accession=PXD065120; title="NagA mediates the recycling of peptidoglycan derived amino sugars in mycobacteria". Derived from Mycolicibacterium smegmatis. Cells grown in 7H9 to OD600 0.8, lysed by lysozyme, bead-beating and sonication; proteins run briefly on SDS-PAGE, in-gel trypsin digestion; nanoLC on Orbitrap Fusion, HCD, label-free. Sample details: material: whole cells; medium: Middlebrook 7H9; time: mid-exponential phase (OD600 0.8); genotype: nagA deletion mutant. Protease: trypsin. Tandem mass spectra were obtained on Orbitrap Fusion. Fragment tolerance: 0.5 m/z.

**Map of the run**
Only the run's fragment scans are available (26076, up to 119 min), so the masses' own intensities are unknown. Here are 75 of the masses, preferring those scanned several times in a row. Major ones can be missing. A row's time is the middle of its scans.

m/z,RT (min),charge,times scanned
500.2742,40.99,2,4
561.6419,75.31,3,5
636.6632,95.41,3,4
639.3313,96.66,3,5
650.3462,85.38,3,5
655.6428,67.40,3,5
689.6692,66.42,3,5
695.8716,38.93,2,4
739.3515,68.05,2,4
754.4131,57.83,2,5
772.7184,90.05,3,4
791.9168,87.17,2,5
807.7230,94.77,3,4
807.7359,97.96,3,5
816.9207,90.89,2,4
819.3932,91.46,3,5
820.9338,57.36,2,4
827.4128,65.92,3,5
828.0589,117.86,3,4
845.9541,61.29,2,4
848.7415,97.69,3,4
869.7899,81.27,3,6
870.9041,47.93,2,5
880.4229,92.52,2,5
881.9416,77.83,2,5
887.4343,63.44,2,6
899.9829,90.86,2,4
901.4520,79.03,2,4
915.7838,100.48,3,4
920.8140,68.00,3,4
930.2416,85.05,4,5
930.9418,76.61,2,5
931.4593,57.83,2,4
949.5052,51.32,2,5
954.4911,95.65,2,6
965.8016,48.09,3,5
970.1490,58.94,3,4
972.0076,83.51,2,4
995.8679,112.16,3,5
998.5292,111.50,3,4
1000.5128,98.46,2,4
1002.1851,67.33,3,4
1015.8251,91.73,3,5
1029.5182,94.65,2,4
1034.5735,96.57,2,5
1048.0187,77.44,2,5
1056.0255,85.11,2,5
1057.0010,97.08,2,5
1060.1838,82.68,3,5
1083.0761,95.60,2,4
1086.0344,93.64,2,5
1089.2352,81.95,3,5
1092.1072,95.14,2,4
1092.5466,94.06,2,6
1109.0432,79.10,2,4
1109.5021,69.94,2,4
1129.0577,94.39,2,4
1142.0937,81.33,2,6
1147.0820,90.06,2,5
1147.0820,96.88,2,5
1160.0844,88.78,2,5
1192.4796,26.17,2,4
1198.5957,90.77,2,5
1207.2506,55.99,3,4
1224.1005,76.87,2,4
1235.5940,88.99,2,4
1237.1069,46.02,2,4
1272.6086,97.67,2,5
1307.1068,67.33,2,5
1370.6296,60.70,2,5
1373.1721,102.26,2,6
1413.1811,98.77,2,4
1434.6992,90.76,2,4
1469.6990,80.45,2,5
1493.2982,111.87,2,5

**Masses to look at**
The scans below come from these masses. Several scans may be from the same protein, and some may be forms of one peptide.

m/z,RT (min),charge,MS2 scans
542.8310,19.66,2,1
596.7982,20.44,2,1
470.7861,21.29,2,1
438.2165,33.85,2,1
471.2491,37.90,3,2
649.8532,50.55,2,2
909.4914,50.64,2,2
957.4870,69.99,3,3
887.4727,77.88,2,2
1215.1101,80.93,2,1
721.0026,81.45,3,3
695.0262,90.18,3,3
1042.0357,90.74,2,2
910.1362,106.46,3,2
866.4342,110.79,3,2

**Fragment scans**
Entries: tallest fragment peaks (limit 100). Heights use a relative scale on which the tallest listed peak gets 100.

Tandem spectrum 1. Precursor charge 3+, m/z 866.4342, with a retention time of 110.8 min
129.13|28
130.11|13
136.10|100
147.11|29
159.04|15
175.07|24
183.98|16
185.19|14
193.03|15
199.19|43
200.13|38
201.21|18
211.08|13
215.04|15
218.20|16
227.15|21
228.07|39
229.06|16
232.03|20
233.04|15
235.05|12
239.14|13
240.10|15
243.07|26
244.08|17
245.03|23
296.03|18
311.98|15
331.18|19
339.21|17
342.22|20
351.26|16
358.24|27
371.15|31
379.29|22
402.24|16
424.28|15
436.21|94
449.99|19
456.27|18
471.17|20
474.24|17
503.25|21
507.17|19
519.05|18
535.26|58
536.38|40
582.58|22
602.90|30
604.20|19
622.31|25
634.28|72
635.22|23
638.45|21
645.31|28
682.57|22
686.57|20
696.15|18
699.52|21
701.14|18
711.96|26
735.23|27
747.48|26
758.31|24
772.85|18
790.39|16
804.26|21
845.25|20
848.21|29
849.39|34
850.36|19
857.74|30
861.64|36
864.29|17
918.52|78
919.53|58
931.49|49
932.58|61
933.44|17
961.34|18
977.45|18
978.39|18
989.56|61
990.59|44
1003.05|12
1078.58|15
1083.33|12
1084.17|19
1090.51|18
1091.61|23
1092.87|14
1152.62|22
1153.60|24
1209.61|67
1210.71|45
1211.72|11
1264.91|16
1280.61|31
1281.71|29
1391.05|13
Suggested sequence: ILDDDEFLEVQAGYAGNIVVGFGR
Certainty: 0.99
Peaks accounted for: immonium Y (136.10) | y1 (175.07) | a2 (199.19) | y2-NH3 (215.04) | b2 (227.15) | y2 (232.03) | b3 (342.22) | y3 (379.29) | y4 (436.21) | y5 (535.26) | y6 (634.28) | y6 isotope (635.22) | y7 (747.48) | y8 (861.64) | y9 (918.52) | y9 isotope (919.53) | b8 (961.34) | y10 (989.56) | y10 isotope (990.59) | b9 (1090.51) | y11 (1152.62) | y12 (1209.61) | y12 isotope (1210.71) | y13 (1280.61) | y13 isotope (1281.71)

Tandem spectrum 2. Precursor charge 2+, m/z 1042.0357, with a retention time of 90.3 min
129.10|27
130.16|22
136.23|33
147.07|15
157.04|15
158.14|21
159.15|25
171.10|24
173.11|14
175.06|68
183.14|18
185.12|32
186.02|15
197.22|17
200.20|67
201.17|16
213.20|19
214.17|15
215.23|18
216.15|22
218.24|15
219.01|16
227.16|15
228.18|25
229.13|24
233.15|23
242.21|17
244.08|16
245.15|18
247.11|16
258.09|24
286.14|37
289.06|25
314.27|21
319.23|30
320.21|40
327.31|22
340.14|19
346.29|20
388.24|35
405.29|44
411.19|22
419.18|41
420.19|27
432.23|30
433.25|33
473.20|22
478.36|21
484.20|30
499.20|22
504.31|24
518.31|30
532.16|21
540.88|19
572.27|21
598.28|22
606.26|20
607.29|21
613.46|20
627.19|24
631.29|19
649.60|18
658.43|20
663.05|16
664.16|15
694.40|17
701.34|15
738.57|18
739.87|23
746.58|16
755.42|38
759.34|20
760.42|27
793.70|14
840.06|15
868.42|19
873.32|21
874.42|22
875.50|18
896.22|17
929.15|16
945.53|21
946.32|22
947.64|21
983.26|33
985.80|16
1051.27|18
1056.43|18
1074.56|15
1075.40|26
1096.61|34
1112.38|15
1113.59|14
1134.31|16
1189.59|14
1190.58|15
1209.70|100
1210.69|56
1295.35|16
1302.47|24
Suggested sequence: IGDFVVNEPMILGHELSGR
Certainty: 0.99
Peaks accounted for: y1-NH3 (158.14) | b2 (171.10) | y1 (175.06) | a3 (258.09) | b3 (286.14) | y3 (319.23) | a4 (405.29) | y4 (432.23) | b4 (433.25) | a5 (504.31) | b6-H2O (613.46) | b6 (631.29) | y7 (755.42) | y8 (868.42) | b8 (874.42) | y11 (1209.70) | y11 isotope (1210.69)

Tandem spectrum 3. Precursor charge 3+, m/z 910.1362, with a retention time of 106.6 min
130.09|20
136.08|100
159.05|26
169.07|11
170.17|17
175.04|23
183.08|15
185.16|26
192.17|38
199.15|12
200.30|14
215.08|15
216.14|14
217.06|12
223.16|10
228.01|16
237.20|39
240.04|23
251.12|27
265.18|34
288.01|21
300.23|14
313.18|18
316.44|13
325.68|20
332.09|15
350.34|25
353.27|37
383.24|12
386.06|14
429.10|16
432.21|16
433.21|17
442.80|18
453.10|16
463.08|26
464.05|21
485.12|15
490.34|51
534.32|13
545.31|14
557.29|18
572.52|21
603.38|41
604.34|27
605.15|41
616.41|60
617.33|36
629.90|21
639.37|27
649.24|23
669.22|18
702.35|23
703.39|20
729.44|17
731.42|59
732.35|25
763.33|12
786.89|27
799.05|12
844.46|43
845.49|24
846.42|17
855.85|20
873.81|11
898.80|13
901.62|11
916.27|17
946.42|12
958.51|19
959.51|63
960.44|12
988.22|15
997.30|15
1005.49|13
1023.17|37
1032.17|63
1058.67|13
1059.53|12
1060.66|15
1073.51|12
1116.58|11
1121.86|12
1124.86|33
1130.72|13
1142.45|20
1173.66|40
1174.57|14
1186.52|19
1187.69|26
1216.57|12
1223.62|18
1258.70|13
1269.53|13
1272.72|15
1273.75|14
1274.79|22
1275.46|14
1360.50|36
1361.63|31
Suggested sequence: YTDTWPAAIHLVSSGAVDLDALVTGR
Certainty: 0.99
Peaks accounted for: immonium Y (136.08) | immonium W (159.05) | y1 (175.04) | y2-NH3 (215.08) | a2 (237.20) | b2 (265.18) | y4 (432.21) | y5 (545.31) | y6 (616.41) | b5-H2O (649.24) | y7 (731.42) | y7 isotope (732.35) | y16(2+) (786.89) | y8 (844.46) | y8 isotope (845.49) | y9 (959.51) | y9 isotope (960.44) | y10 (1058.67) | y22(2+) (1124.86) | y12 (1186.52)

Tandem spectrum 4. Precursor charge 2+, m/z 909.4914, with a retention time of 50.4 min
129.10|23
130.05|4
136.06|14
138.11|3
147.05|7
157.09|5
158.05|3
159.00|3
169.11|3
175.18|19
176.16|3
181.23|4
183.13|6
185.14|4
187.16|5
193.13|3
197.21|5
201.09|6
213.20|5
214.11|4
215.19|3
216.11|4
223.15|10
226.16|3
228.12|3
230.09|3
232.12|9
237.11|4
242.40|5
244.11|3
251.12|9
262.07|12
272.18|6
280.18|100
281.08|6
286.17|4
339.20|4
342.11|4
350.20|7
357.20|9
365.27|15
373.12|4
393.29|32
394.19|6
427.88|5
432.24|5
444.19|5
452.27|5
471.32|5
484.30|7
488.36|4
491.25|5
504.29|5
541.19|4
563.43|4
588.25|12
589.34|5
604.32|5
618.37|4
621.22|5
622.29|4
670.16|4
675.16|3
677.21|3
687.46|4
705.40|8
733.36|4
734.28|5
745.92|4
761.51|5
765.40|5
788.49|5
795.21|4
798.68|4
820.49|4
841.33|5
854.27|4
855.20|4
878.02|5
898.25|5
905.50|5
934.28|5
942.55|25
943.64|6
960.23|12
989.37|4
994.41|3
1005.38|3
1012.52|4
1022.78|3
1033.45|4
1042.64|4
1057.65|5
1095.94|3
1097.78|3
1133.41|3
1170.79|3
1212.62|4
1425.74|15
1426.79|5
Suggested sequence: AAHLPSAIDGPTVGSSPLK
Certainty: 0.99
Peaks accounted for: y1-H2O (129.10) | y1 (147.05) | b3-H2O (262.07) | b3 (280.18) | y3-H2O (339.20) | y3 (357.20) | a4 (365.27) | b4 (393.29) | b4 isotope (394.19) | y4 (444.19) | y6 (588.25) | y6 isotope (589.34) | y7 (687.46) | a8 (733.36) | b8 (761.51) | y8 (788.49) | a10 (905.50) | y10 (942.55) | y10 isotope (943.64) | b11-H2O (1012.52) | b13-H2O (1212.62) | y15 (1425.74) | y15 isotope (1426.79)

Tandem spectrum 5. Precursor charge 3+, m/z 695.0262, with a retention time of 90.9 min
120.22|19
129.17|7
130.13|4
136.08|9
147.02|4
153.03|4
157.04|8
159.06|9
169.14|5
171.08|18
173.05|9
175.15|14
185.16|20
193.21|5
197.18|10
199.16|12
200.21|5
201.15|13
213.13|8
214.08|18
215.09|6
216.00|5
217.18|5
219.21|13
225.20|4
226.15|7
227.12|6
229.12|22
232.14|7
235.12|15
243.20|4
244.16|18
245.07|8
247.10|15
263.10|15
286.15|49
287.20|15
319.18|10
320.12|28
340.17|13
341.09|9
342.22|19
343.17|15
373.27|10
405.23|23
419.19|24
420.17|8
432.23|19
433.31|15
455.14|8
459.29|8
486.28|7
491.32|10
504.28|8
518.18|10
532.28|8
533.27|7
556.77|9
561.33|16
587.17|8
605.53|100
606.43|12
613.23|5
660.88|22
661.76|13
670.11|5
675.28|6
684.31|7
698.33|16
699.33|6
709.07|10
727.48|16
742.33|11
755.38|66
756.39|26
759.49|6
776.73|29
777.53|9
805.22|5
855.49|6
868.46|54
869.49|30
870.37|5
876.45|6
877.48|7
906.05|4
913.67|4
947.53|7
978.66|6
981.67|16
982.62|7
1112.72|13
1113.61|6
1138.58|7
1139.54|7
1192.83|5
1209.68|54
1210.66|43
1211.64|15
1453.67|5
The same neutral mass as scan 2, at another charge. Recurring here: scan 2's b2, b3, y1, y3, y4, y7, y8 and y11.
Suggested sequence: IGDFVVNEPMILGHELSGR
Certainty: 0.99
Peaks accounted for: immonium F (120.22) | b2-H2O (153.03) | y1-H2O (157.04) | b2 (171.08) | y1 (175.15) | y2-H2O (214.08) | y2 (232.14) | b3 (286.15) | y3 (319.18) | a4 (405.23) | y4 (432.23) | b9(2+) (486.28) | y9(2+) (491.32) | a5 (504.28) | y14(3+) (518.18) | b5 (532.28) | y10(2+) (556.77) | y5 (561.33) | y11(2+) (605.53) | b6-H2O (613.23) | y12-H2O(2+) (660.88) | y12(2+) (670.11) | b13-H2O(2+) (684.31) | y6 (698.33) | y6 isotope (699.33) | y7 (755.38) | y7 isotope (756.39) | y14(2+) (776.73) | y8 (868.46) | y8 isotope (869.49) | y9 (981.67) | y9 isotope (982.62) | y10 (1112.72) | y10 isotope (1113.61) | y11 (1209.68) | y11 isotope (1210.66)

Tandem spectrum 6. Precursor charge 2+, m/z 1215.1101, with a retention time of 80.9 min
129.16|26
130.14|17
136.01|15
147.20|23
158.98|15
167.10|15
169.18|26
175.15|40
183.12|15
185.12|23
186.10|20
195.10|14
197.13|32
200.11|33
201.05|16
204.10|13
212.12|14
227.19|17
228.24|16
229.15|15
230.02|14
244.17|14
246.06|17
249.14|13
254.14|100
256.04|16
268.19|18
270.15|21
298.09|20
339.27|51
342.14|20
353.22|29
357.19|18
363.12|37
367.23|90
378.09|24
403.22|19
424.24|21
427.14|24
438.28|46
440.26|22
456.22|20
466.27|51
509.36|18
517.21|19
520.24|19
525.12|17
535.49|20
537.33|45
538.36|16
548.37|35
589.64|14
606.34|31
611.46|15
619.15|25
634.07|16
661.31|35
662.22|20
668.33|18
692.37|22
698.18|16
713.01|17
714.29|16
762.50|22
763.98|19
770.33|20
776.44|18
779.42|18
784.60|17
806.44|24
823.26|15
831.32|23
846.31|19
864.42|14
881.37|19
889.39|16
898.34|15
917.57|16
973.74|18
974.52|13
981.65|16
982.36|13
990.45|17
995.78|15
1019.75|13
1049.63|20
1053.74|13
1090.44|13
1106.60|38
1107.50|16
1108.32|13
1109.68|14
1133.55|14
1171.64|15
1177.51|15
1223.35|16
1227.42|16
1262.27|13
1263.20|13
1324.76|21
Suggested sequence: PVGIVANQPTQFAGC(cam)LDINASEK
Certainty: 0.99
Peaks accounted for: y1 (147.20) | a2 (169.18) | b2 (197.13) | b3 (254.14) | a4 (339.27) | y3 (363.12) | b4 (367.23) | a5 (438.28) | b5 (466.27) | a6 (509.36) | b6 (537.33) | b6 isotope (538.36) | y5 (548.37) | y6 (661.31) | y6 isotope (662.22) | b8-NH3 (762.50) | y7 (776.44) | b8 (779.42) | y8 (889.39) | y9 (1049.63) | y10 (1106.60) | y10 isotope (1107.50) | y11 (1177.51) | y12 (1324.76)

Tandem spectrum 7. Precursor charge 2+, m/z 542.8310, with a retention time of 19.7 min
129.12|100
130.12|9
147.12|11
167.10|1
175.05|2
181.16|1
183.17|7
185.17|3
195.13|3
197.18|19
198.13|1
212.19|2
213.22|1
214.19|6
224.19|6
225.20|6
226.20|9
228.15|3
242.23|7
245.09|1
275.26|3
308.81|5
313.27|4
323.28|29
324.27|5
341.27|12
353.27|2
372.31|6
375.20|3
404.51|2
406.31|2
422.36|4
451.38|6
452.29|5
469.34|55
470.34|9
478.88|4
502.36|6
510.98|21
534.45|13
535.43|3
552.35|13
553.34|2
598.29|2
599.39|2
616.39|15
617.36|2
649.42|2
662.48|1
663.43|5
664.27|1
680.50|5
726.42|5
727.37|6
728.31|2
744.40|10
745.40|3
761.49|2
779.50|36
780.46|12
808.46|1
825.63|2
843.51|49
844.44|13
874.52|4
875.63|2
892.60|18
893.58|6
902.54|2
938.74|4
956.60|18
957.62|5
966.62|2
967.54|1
Suggested sequence: KIVQM(ox)PPKK
Certainty: 0.99
Peaks accounted for: y1-H2O (129.12) | y1 (147.12) | a2 (214.19) | b2-H2O (224.19) | b2 (242.23) | y2 (275.26) | a3 (313.27) | b3-H2O (323.28) | b3 (341.27) | y3 (372.31) | y7(2+) (422.36) | y4 (469.34) | y4 isotope (470.34) | y8(2+) (478.88) | y5 or b5 (616.39) | y6-H2O (726.42) | y6-NH3 (727.37) | y6-NH3 isotope (728.31) | y6 (744.40) | y6 isotope (745.40) | y7 (843.51) | y7 isotope (844.44) | y8 (956.60) | y8 isotope (957.62)

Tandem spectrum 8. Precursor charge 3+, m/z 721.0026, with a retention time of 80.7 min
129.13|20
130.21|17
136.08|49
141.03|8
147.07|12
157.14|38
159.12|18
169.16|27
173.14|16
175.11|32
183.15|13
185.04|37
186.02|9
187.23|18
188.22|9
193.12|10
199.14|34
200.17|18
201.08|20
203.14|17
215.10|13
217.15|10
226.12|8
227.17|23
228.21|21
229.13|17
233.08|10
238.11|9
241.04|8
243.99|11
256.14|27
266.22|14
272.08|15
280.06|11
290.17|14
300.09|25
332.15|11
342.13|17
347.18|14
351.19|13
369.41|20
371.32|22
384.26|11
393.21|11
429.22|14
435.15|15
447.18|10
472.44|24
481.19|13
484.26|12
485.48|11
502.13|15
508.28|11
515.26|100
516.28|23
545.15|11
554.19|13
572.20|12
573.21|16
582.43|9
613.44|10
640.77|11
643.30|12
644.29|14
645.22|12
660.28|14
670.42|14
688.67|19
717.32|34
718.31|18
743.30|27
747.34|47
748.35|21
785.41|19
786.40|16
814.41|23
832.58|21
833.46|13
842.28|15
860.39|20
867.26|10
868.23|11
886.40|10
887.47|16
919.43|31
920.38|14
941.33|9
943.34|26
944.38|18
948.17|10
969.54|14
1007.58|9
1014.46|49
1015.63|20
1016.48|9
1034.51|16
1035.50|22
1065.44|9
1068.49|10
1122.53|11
Suggested sequence: YDLDHVAEALDSDSDPASLK
Certainty: 0.99
Peaks accounted for: immonium Y (136.08) | y1 (147.07) | y3 (347.18) | b8(2+) (472.44) | y5 (515.26) | y5 isotope (516.28) | b5 (644.29) | y7 (717.32) | y7 isotope (718.31) | b6 (743.30) | b7 or y8-H2O (814.41) | y9 (919.43) | y9 isotope (920.38) | b8 (943.34) | b8 isotope (944.38) | b9 (1014.46) | b9 isotope (1015.63) | y10 (1034.51)

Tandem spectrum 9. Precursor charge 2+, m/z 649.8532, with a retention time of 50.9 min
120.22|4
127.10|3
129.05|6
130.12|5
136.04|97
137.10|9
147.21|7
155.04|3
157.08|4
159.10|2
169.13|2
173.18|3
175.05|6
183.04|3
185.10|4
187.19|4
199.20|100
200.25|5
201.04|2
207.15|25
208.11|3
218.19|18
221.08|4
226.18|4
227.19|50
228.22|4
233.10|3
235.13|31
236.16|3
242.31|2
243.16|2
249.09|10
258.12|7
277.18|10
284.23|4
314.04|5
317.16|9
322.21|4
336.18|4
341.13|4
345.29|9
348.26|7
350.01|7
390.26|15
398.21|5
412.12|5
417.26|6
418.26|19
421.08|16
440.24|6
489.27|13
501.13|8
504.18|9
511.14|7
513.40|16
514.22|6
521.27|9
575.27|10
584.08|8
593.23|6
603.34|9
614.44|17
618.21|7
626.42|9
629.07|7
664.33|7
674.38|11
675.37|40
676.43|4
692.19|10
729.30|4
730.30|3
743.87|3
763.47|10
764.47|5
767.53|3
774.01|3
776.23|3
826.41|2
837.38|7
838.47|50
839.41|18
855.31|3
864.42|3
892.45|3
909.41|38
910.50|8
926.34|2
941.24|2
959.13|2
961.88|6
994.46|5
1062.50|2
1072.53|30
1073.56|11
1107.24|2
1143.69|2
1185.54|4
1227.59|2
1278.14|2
Suggested sequence: LLYAYGEATVAK
Certainty: 0.99
Peaks accounted for: y1-H2O (129.05) | immonium Y (136.04) | y1 (147.21) | a2 (199.20) | y2 (218.19) | b2 (227.19) | y3 (317.16) | b3 (390.26) | y4 (418.26) | y5 (489.27) | y7 (675.37) | y7 isotope (676.43) | y8 (838.47) | y8 isotope (839.41) | y9-NH3 (892.45) | y9 (909.41) | y9 isotope (910.50) | y10 (1072.53) | y10 isotope (1073.56) | y11 (1185.54)

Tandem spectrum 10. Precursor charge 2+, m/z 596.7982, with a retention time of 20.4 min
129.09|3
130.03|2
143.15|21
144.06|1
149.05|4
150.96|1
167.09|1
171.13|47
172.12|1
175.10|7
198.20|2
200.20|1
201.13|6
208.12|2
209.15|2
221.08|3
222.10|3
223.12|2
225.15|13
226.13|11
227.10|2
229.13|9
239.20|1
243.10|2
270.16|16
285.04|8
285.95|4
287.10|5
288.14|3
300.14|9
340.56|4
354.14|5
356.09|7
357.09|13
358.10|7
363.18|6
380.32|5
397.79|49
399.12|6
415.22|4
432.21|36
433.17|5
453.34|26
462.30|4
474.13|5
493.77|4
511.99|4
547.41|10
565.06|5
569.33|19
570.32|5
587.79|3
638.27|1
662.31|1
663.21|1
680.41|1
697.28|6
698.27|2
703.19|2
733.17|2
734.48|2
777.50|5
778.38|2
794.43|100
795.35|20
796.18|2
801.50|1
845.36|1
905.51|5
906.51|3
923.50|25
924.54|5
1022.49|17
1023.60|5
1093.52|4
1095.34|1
Suggested sequence: VAVEPQHPC(cam)R
Certainty: 0.99
Peaks accounted for: a2 (143.15) | b2 (171.13) | y1 (175.10) | b3 (270.16) | y6(2+) (397.79) | b4 (399.12) | y3-NH3 (415.22) | y3 (432.21) | y3 isotope (433.17) | y7-H2O(2+) (453.34) | y7(2+) (462.30) | y9(2+) (547.41) | y4 (569.33) | y4 isotope (570.32) | p-H2O(2+) (587.79) | y5 (697.28) | y5 isotope (698.27) | y6 (794.43) | y6 isotope (795.35) | y7-H2O (905.51) | y7-H2O isotope (906.51) | y7 (923.50) | y7 isotope (924.54) | y8 (1022.49) | y8 isotope (1023.60) | y9 (1093.52)

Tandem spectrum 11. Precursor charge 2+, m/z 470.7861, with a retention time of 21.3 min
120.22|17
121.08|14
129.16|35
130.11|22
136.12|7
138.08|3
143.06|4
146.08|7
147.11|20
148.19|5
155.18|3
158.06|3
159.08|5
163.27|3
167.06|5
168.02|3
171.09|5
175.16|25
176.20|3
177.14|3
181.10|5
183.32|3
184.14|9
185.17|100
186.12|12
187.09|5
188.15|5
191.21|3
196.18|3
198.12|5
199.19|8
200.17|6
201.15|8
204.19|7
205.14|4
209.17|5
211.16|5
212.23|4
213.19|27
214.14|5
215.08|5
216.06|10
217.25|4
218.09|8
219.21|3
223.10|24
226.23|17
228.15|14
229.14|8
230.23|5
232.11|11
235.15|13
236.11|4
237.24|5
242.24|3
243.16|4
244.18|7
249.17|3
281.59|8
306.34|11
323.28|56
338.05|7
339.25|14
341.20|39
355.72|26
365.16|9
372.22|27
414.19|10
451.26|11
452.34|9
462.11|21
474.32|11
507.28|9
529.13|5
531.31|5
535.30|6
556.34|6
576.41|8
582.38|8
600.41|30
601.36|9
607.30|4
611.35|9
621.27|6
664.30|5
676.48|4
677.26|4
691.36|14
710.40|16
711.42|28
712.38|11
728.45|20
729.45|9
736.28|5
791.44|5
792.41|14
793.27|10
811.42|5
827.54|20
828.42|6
Against scan 7, the neutral mass is about 144.09 Da lighter. Shared peaks include that scan's y1 and y3. Moved by the same mass: scan 7's y6 to 600.41 (y5 here).
Suggested sequence: IVQMPPKK
Certainty: 0.99
Peaks accounted for: y1-H2O (129.16) | y1 (147.11) | a2 (185.17) | b2 (213.19) | y4(2+) (235.15) | b3-H2O (323.28) | b3 (341.20) | y3 (372.22) | y5 (600.41) | y5 isotope (601.36) | y6-NH3 (711.42) | y6-NH3 isotope (712.38) | y6 (728.45) | y6 isotope (729.45) | y7 (827.54) | y7 isotope (828.42)

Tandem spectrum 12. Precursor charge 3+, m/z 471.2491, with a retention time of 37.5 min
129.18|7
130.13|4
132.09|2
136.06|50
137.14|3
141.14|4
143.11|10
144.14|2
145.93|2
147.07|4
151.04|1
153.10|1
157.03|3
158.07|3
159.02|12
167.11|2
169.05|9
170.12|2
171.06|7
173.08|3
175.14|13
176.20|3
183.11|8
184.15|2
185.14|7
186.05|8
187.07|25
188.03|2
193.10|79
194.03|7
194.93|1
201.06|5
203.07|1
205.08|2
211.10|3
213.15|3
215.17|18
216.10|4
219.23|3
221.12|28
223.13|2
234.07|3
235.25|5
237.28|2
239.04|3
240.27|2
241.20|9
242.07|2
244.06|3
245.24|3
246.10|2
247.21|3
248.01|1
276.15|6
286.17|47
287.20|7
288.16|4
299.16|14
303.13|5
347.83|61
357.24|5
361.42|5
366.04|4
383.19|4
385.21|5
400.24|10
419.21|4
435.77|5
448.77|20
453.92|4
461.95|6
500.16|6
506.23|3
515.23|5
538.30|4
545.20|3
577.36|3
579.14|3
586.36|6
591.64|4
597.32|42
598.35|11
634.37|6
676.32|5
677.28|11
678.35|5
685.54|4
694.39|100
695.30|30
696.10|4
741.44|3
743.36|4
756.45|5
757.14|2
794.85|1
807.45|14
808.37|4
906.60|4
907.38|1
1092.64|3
Suggested sequence: GYVDAVIPPSHTR
Certainty: 0.99
Peaks accounted for: immonium Y (136.06) | y1 (175.14) | a2 (193.10) | b2 (221.12) | y2 (276.15) | y5(2+) (299.16) | y6(2+) (347.83) | y8(2+) (453.92) | b5 (506.23) | y5 (597.32) | y5 isotope (598.35) | y6 (694.39) | y6 isotope (695.30) | y7 (807.45) | y7 isotope (808.37) | y8 (906.60) | y10 (1092.64)

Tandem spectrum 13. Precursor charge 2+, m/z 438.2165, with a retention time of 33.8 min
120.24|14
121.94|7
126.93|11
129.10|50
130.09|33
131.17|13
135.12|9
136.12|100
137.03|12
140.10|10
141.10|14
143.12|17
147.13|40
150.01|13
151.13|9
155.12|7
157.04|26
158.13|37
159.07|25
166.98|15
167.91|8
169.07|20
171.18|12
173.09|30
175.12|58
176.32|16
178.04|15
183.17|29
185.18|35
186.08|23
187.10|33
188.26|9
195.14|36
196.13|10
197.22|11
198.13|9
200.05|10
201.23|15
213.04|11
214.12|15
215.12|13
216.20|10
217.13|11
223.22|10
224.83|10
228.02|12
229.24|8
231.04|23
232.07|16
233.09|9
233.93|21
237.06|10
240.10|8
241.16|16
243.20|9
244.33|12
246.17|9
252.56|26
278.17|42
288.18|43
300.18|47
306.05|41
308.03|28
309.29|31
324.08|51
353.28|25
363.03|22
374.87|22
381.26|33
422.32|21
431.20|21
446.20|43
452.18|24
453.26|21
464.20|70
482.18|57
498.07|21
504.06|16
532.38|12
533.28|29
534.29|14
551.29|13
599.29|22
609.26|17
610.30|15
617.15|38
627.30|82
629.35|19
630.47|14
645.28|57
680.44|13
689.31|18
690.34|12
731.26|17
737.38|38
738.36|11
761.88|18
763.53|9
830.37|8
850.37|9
Suggested sequence: EGHGTYLV
Certainty: 0.95
Peaks accounted for: immonium Y (136.12) | b2-H2O (169.07) | b2 (187.10) | b3-H2O (306.05) | b3 (324.08) | b4 (381.26) | b5-H2O (464.20) | b5 (482.18) | b6-H2O (627.30) | b6 (645.28) | y6 (689.31)

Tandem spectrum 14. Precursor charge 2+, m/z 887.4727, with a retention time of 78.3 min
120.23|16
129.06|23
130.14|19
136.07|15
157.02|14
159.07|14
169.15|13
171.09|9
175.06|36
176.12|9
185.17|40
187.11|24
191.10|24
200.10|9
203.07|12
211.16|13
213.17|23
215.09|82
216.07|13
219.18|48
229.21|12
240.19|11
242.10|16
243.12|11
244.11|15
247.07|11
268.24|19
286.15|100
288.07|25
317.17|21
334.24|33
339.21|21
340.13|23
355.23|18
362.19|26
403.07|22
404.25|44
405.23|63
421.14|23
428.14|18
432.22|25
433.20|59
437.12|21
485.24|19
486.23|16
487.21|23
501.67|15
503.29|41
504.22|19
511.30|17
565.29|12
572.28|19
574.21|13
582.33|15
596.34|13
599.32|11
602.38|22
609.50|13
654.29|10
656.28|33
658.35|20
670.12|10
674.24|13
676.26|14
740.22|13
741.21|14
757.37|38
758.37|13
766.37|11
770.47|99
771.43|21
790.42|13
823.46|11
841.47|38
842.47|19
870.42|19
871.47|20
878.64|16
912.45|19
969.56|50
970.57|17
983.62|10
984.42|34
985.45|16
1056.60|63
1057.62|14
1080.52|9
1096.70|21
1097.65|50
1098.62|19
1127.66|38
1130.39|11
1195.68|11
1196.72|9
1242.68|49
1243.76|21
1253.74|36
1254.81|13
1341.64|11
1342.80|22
Suggested sequence: VDAFVDASGAAPAVVSGIK
Certainty: 0.99
Peaks accounted for: y1-H2O (129.06) | a2 (187.11) | b2 (215.09) | b3 (286.15) | y3 (317.17) | y4 (404.25) | a4 (405.23) | b4 (433.20) | y11(2+) or y5-H2O (485.24) | y5 (503.29) | y5 isotope (504.22) | y6 (602.38) | y8 (770.47) | y8 isotope (771.43) | y9-H2O (823.46) | y9 (841.47) | y9 isotope (842.47) | p-H2O(2+) (878.64) | y10 (912.45) | y11 (969.56) | y11 isotope (970.57) | y12 (1056.60) | y12 isotope (1057.62) | y13 (1127.66) | y14 (1242.68) | y14 isotope (1243.76) | y15 (1341.64)

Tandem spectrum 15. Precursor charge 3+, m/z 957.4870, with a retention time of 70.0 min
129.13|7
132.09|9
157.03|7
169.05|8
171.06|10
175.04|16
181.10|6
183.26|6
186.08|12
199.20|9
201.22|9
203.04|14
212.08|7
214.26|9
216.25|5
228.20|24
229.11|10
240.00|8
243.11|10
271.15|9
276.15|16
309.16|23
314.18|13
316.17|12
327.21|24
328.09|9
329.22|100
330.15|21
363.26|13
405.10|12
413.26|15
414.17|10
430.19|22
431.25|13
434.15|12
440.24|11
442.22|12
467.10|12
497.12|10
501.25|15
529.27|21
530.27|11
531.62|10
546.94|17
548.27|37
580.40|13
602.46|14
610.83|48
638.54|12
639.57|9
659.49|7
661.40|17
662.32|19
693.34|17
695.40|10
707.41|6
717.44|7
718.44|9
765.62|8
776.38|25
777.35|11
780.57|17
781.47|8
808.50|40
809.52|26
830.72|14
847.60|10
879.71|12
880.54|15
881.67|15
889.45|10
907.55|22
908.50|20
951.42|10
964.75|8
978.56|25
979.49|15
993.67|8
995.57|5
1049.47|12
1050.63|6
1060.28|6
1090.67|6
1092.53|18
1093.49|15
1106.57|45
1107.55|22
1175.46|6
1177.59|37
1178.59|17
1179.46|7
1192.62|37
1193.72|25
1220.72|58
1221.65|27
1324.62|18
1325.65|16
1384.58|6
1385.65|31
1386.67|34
Compared with scan 6, this peptide measures about 441.23 Da heavier. The peaks in common include that scan's y5, y6, y7, y8, y9, y10, y11 and y12. Shifted by that mass: that scan's b3 to 695.40 (b7 here), b4 to 808.50 (b8 here), b5 to 907.55 (b9 here), b6 to 978.56 (b10 here), b8 to 1220.72 (b12 here).
Suggested sequence: VEGRPVGIVANQPTQFAGC(cam)LDINASEK
Certainty: 0.99
Peaks accounted for: y1-H2O (129.13) | a2 (201.22) | b2-NH3 (212.08) | y2 (276.15) | y3 (363.26) | y4 (434.15) | b4 (442.22) | b11(2+) (546.94) | y5 (548.27) | b12(2+) (610.83) | b13(2+) (659.49) | y6 (661.40) | b7 (695.40) | y7 (776.38) | b8 (808.50) | b8 isotope (809.52) | b16(2+) (847.60) | y8 (889.45) | b9 (907.55) | b10 (978.56) | b10 isotope (979.49) | y9 (1049.47) | y9 isotope (1050.63) | y10 (1106.57) | y10 isotope (1107.55) | y11 (1177.59) | y11 isotope (1178.59) | b12 (1220.72) | b12 isotope (1221.65) | y12 (1324.62) | y12 isotope (1325.65) | y26(2+) (1386.67)

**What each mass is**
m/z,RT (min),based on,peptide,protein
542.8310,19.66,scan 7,KIVQM(ox)PPKK,Propionyl-CoA carboxylase beta chain (A0QTE7)
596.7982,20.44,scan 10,VAVEPQHPC(cam)R,Alcohol dehydrogenase GroES-like protein (I7GBQ6)
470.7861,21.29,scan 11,IVQMPPKK,Propionyl-CoA carboxylase beta chain (A0QTE7)
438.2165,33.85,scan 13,EGHGTYLV,SnoaL-like domain-containing protein (I7F8I7)
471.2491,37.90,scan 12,GYVDAVIPPSHTR,Propionyl-CoA carboxylase beta chain (A0QTE7)
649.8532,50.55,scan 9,LLYAYGEATVAK,Propionyl-CoA carboxylase beta chain (A0QTE7)
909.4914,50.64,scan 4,AAHLPSAIDGPTVGSSPLK,"HpcH/HpaI aldolase/citrate lyase family protein, putative (A0QVR7)"
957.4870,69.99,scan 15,VEGRPVGIVANQPTQFAGC(cam)LDINASEK,Propionyl-CoA carboxylase beta chain (A0QTE7)
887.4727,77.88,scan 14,VDAFVDASGAAPAVVSGIK,Alcohol dehydrogenase GroES-like protein (I7GBQ6)
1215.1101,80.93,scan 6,PVGIVANQPTQFAGC(cam)LDINASEK,Propionyl-CoA carboxylase beta chain (A0QTE7)
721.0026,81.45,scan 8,YDLDHVAEALDSDSDPASLK,Alcohol dehydrogenase GroES-like protein (I7GBQ6)
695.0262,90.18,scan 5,IGDFVVNEPMILGHELSGR,Alcohol dehydrogenase GroES-like protein (I7GBQ6)
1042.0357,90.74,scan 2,IGDFVVNEPMILGHELSGR,Alcohol dehydrogenase GroES-like protein (I7GBQ6)
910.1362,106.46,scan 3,YTDTWPAAIHLVSSGAVDLDALVTGR,Alcohol dehydrogenase GroES-like protein (I7GBQ6)
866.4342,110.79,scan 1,ILDDDEFLEVQAGYAGNIVVGFGR,Propionyl-CoA carboxylase beta chain (A0QTE7)

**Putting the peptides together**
- Scans 1, 6, 7, 9, 11, 12 and 15: 7 peptides of Propionyl-CoA carboxylase beta chain (MSMEG_1813, A0QTE7). These scans cover residues 314-364, 406-417, 503-515 and 528-536 of its 542 residues.
- Scans 2, 3, 5, 8, 10 and 14: 5 peptides of Alcohol dehydrogenase GroES-like protein (MSMEI_3521, I7GBQ6). These scans cover residues 83-101, 118-127, 262-280 and 318-363 of its 369 residues.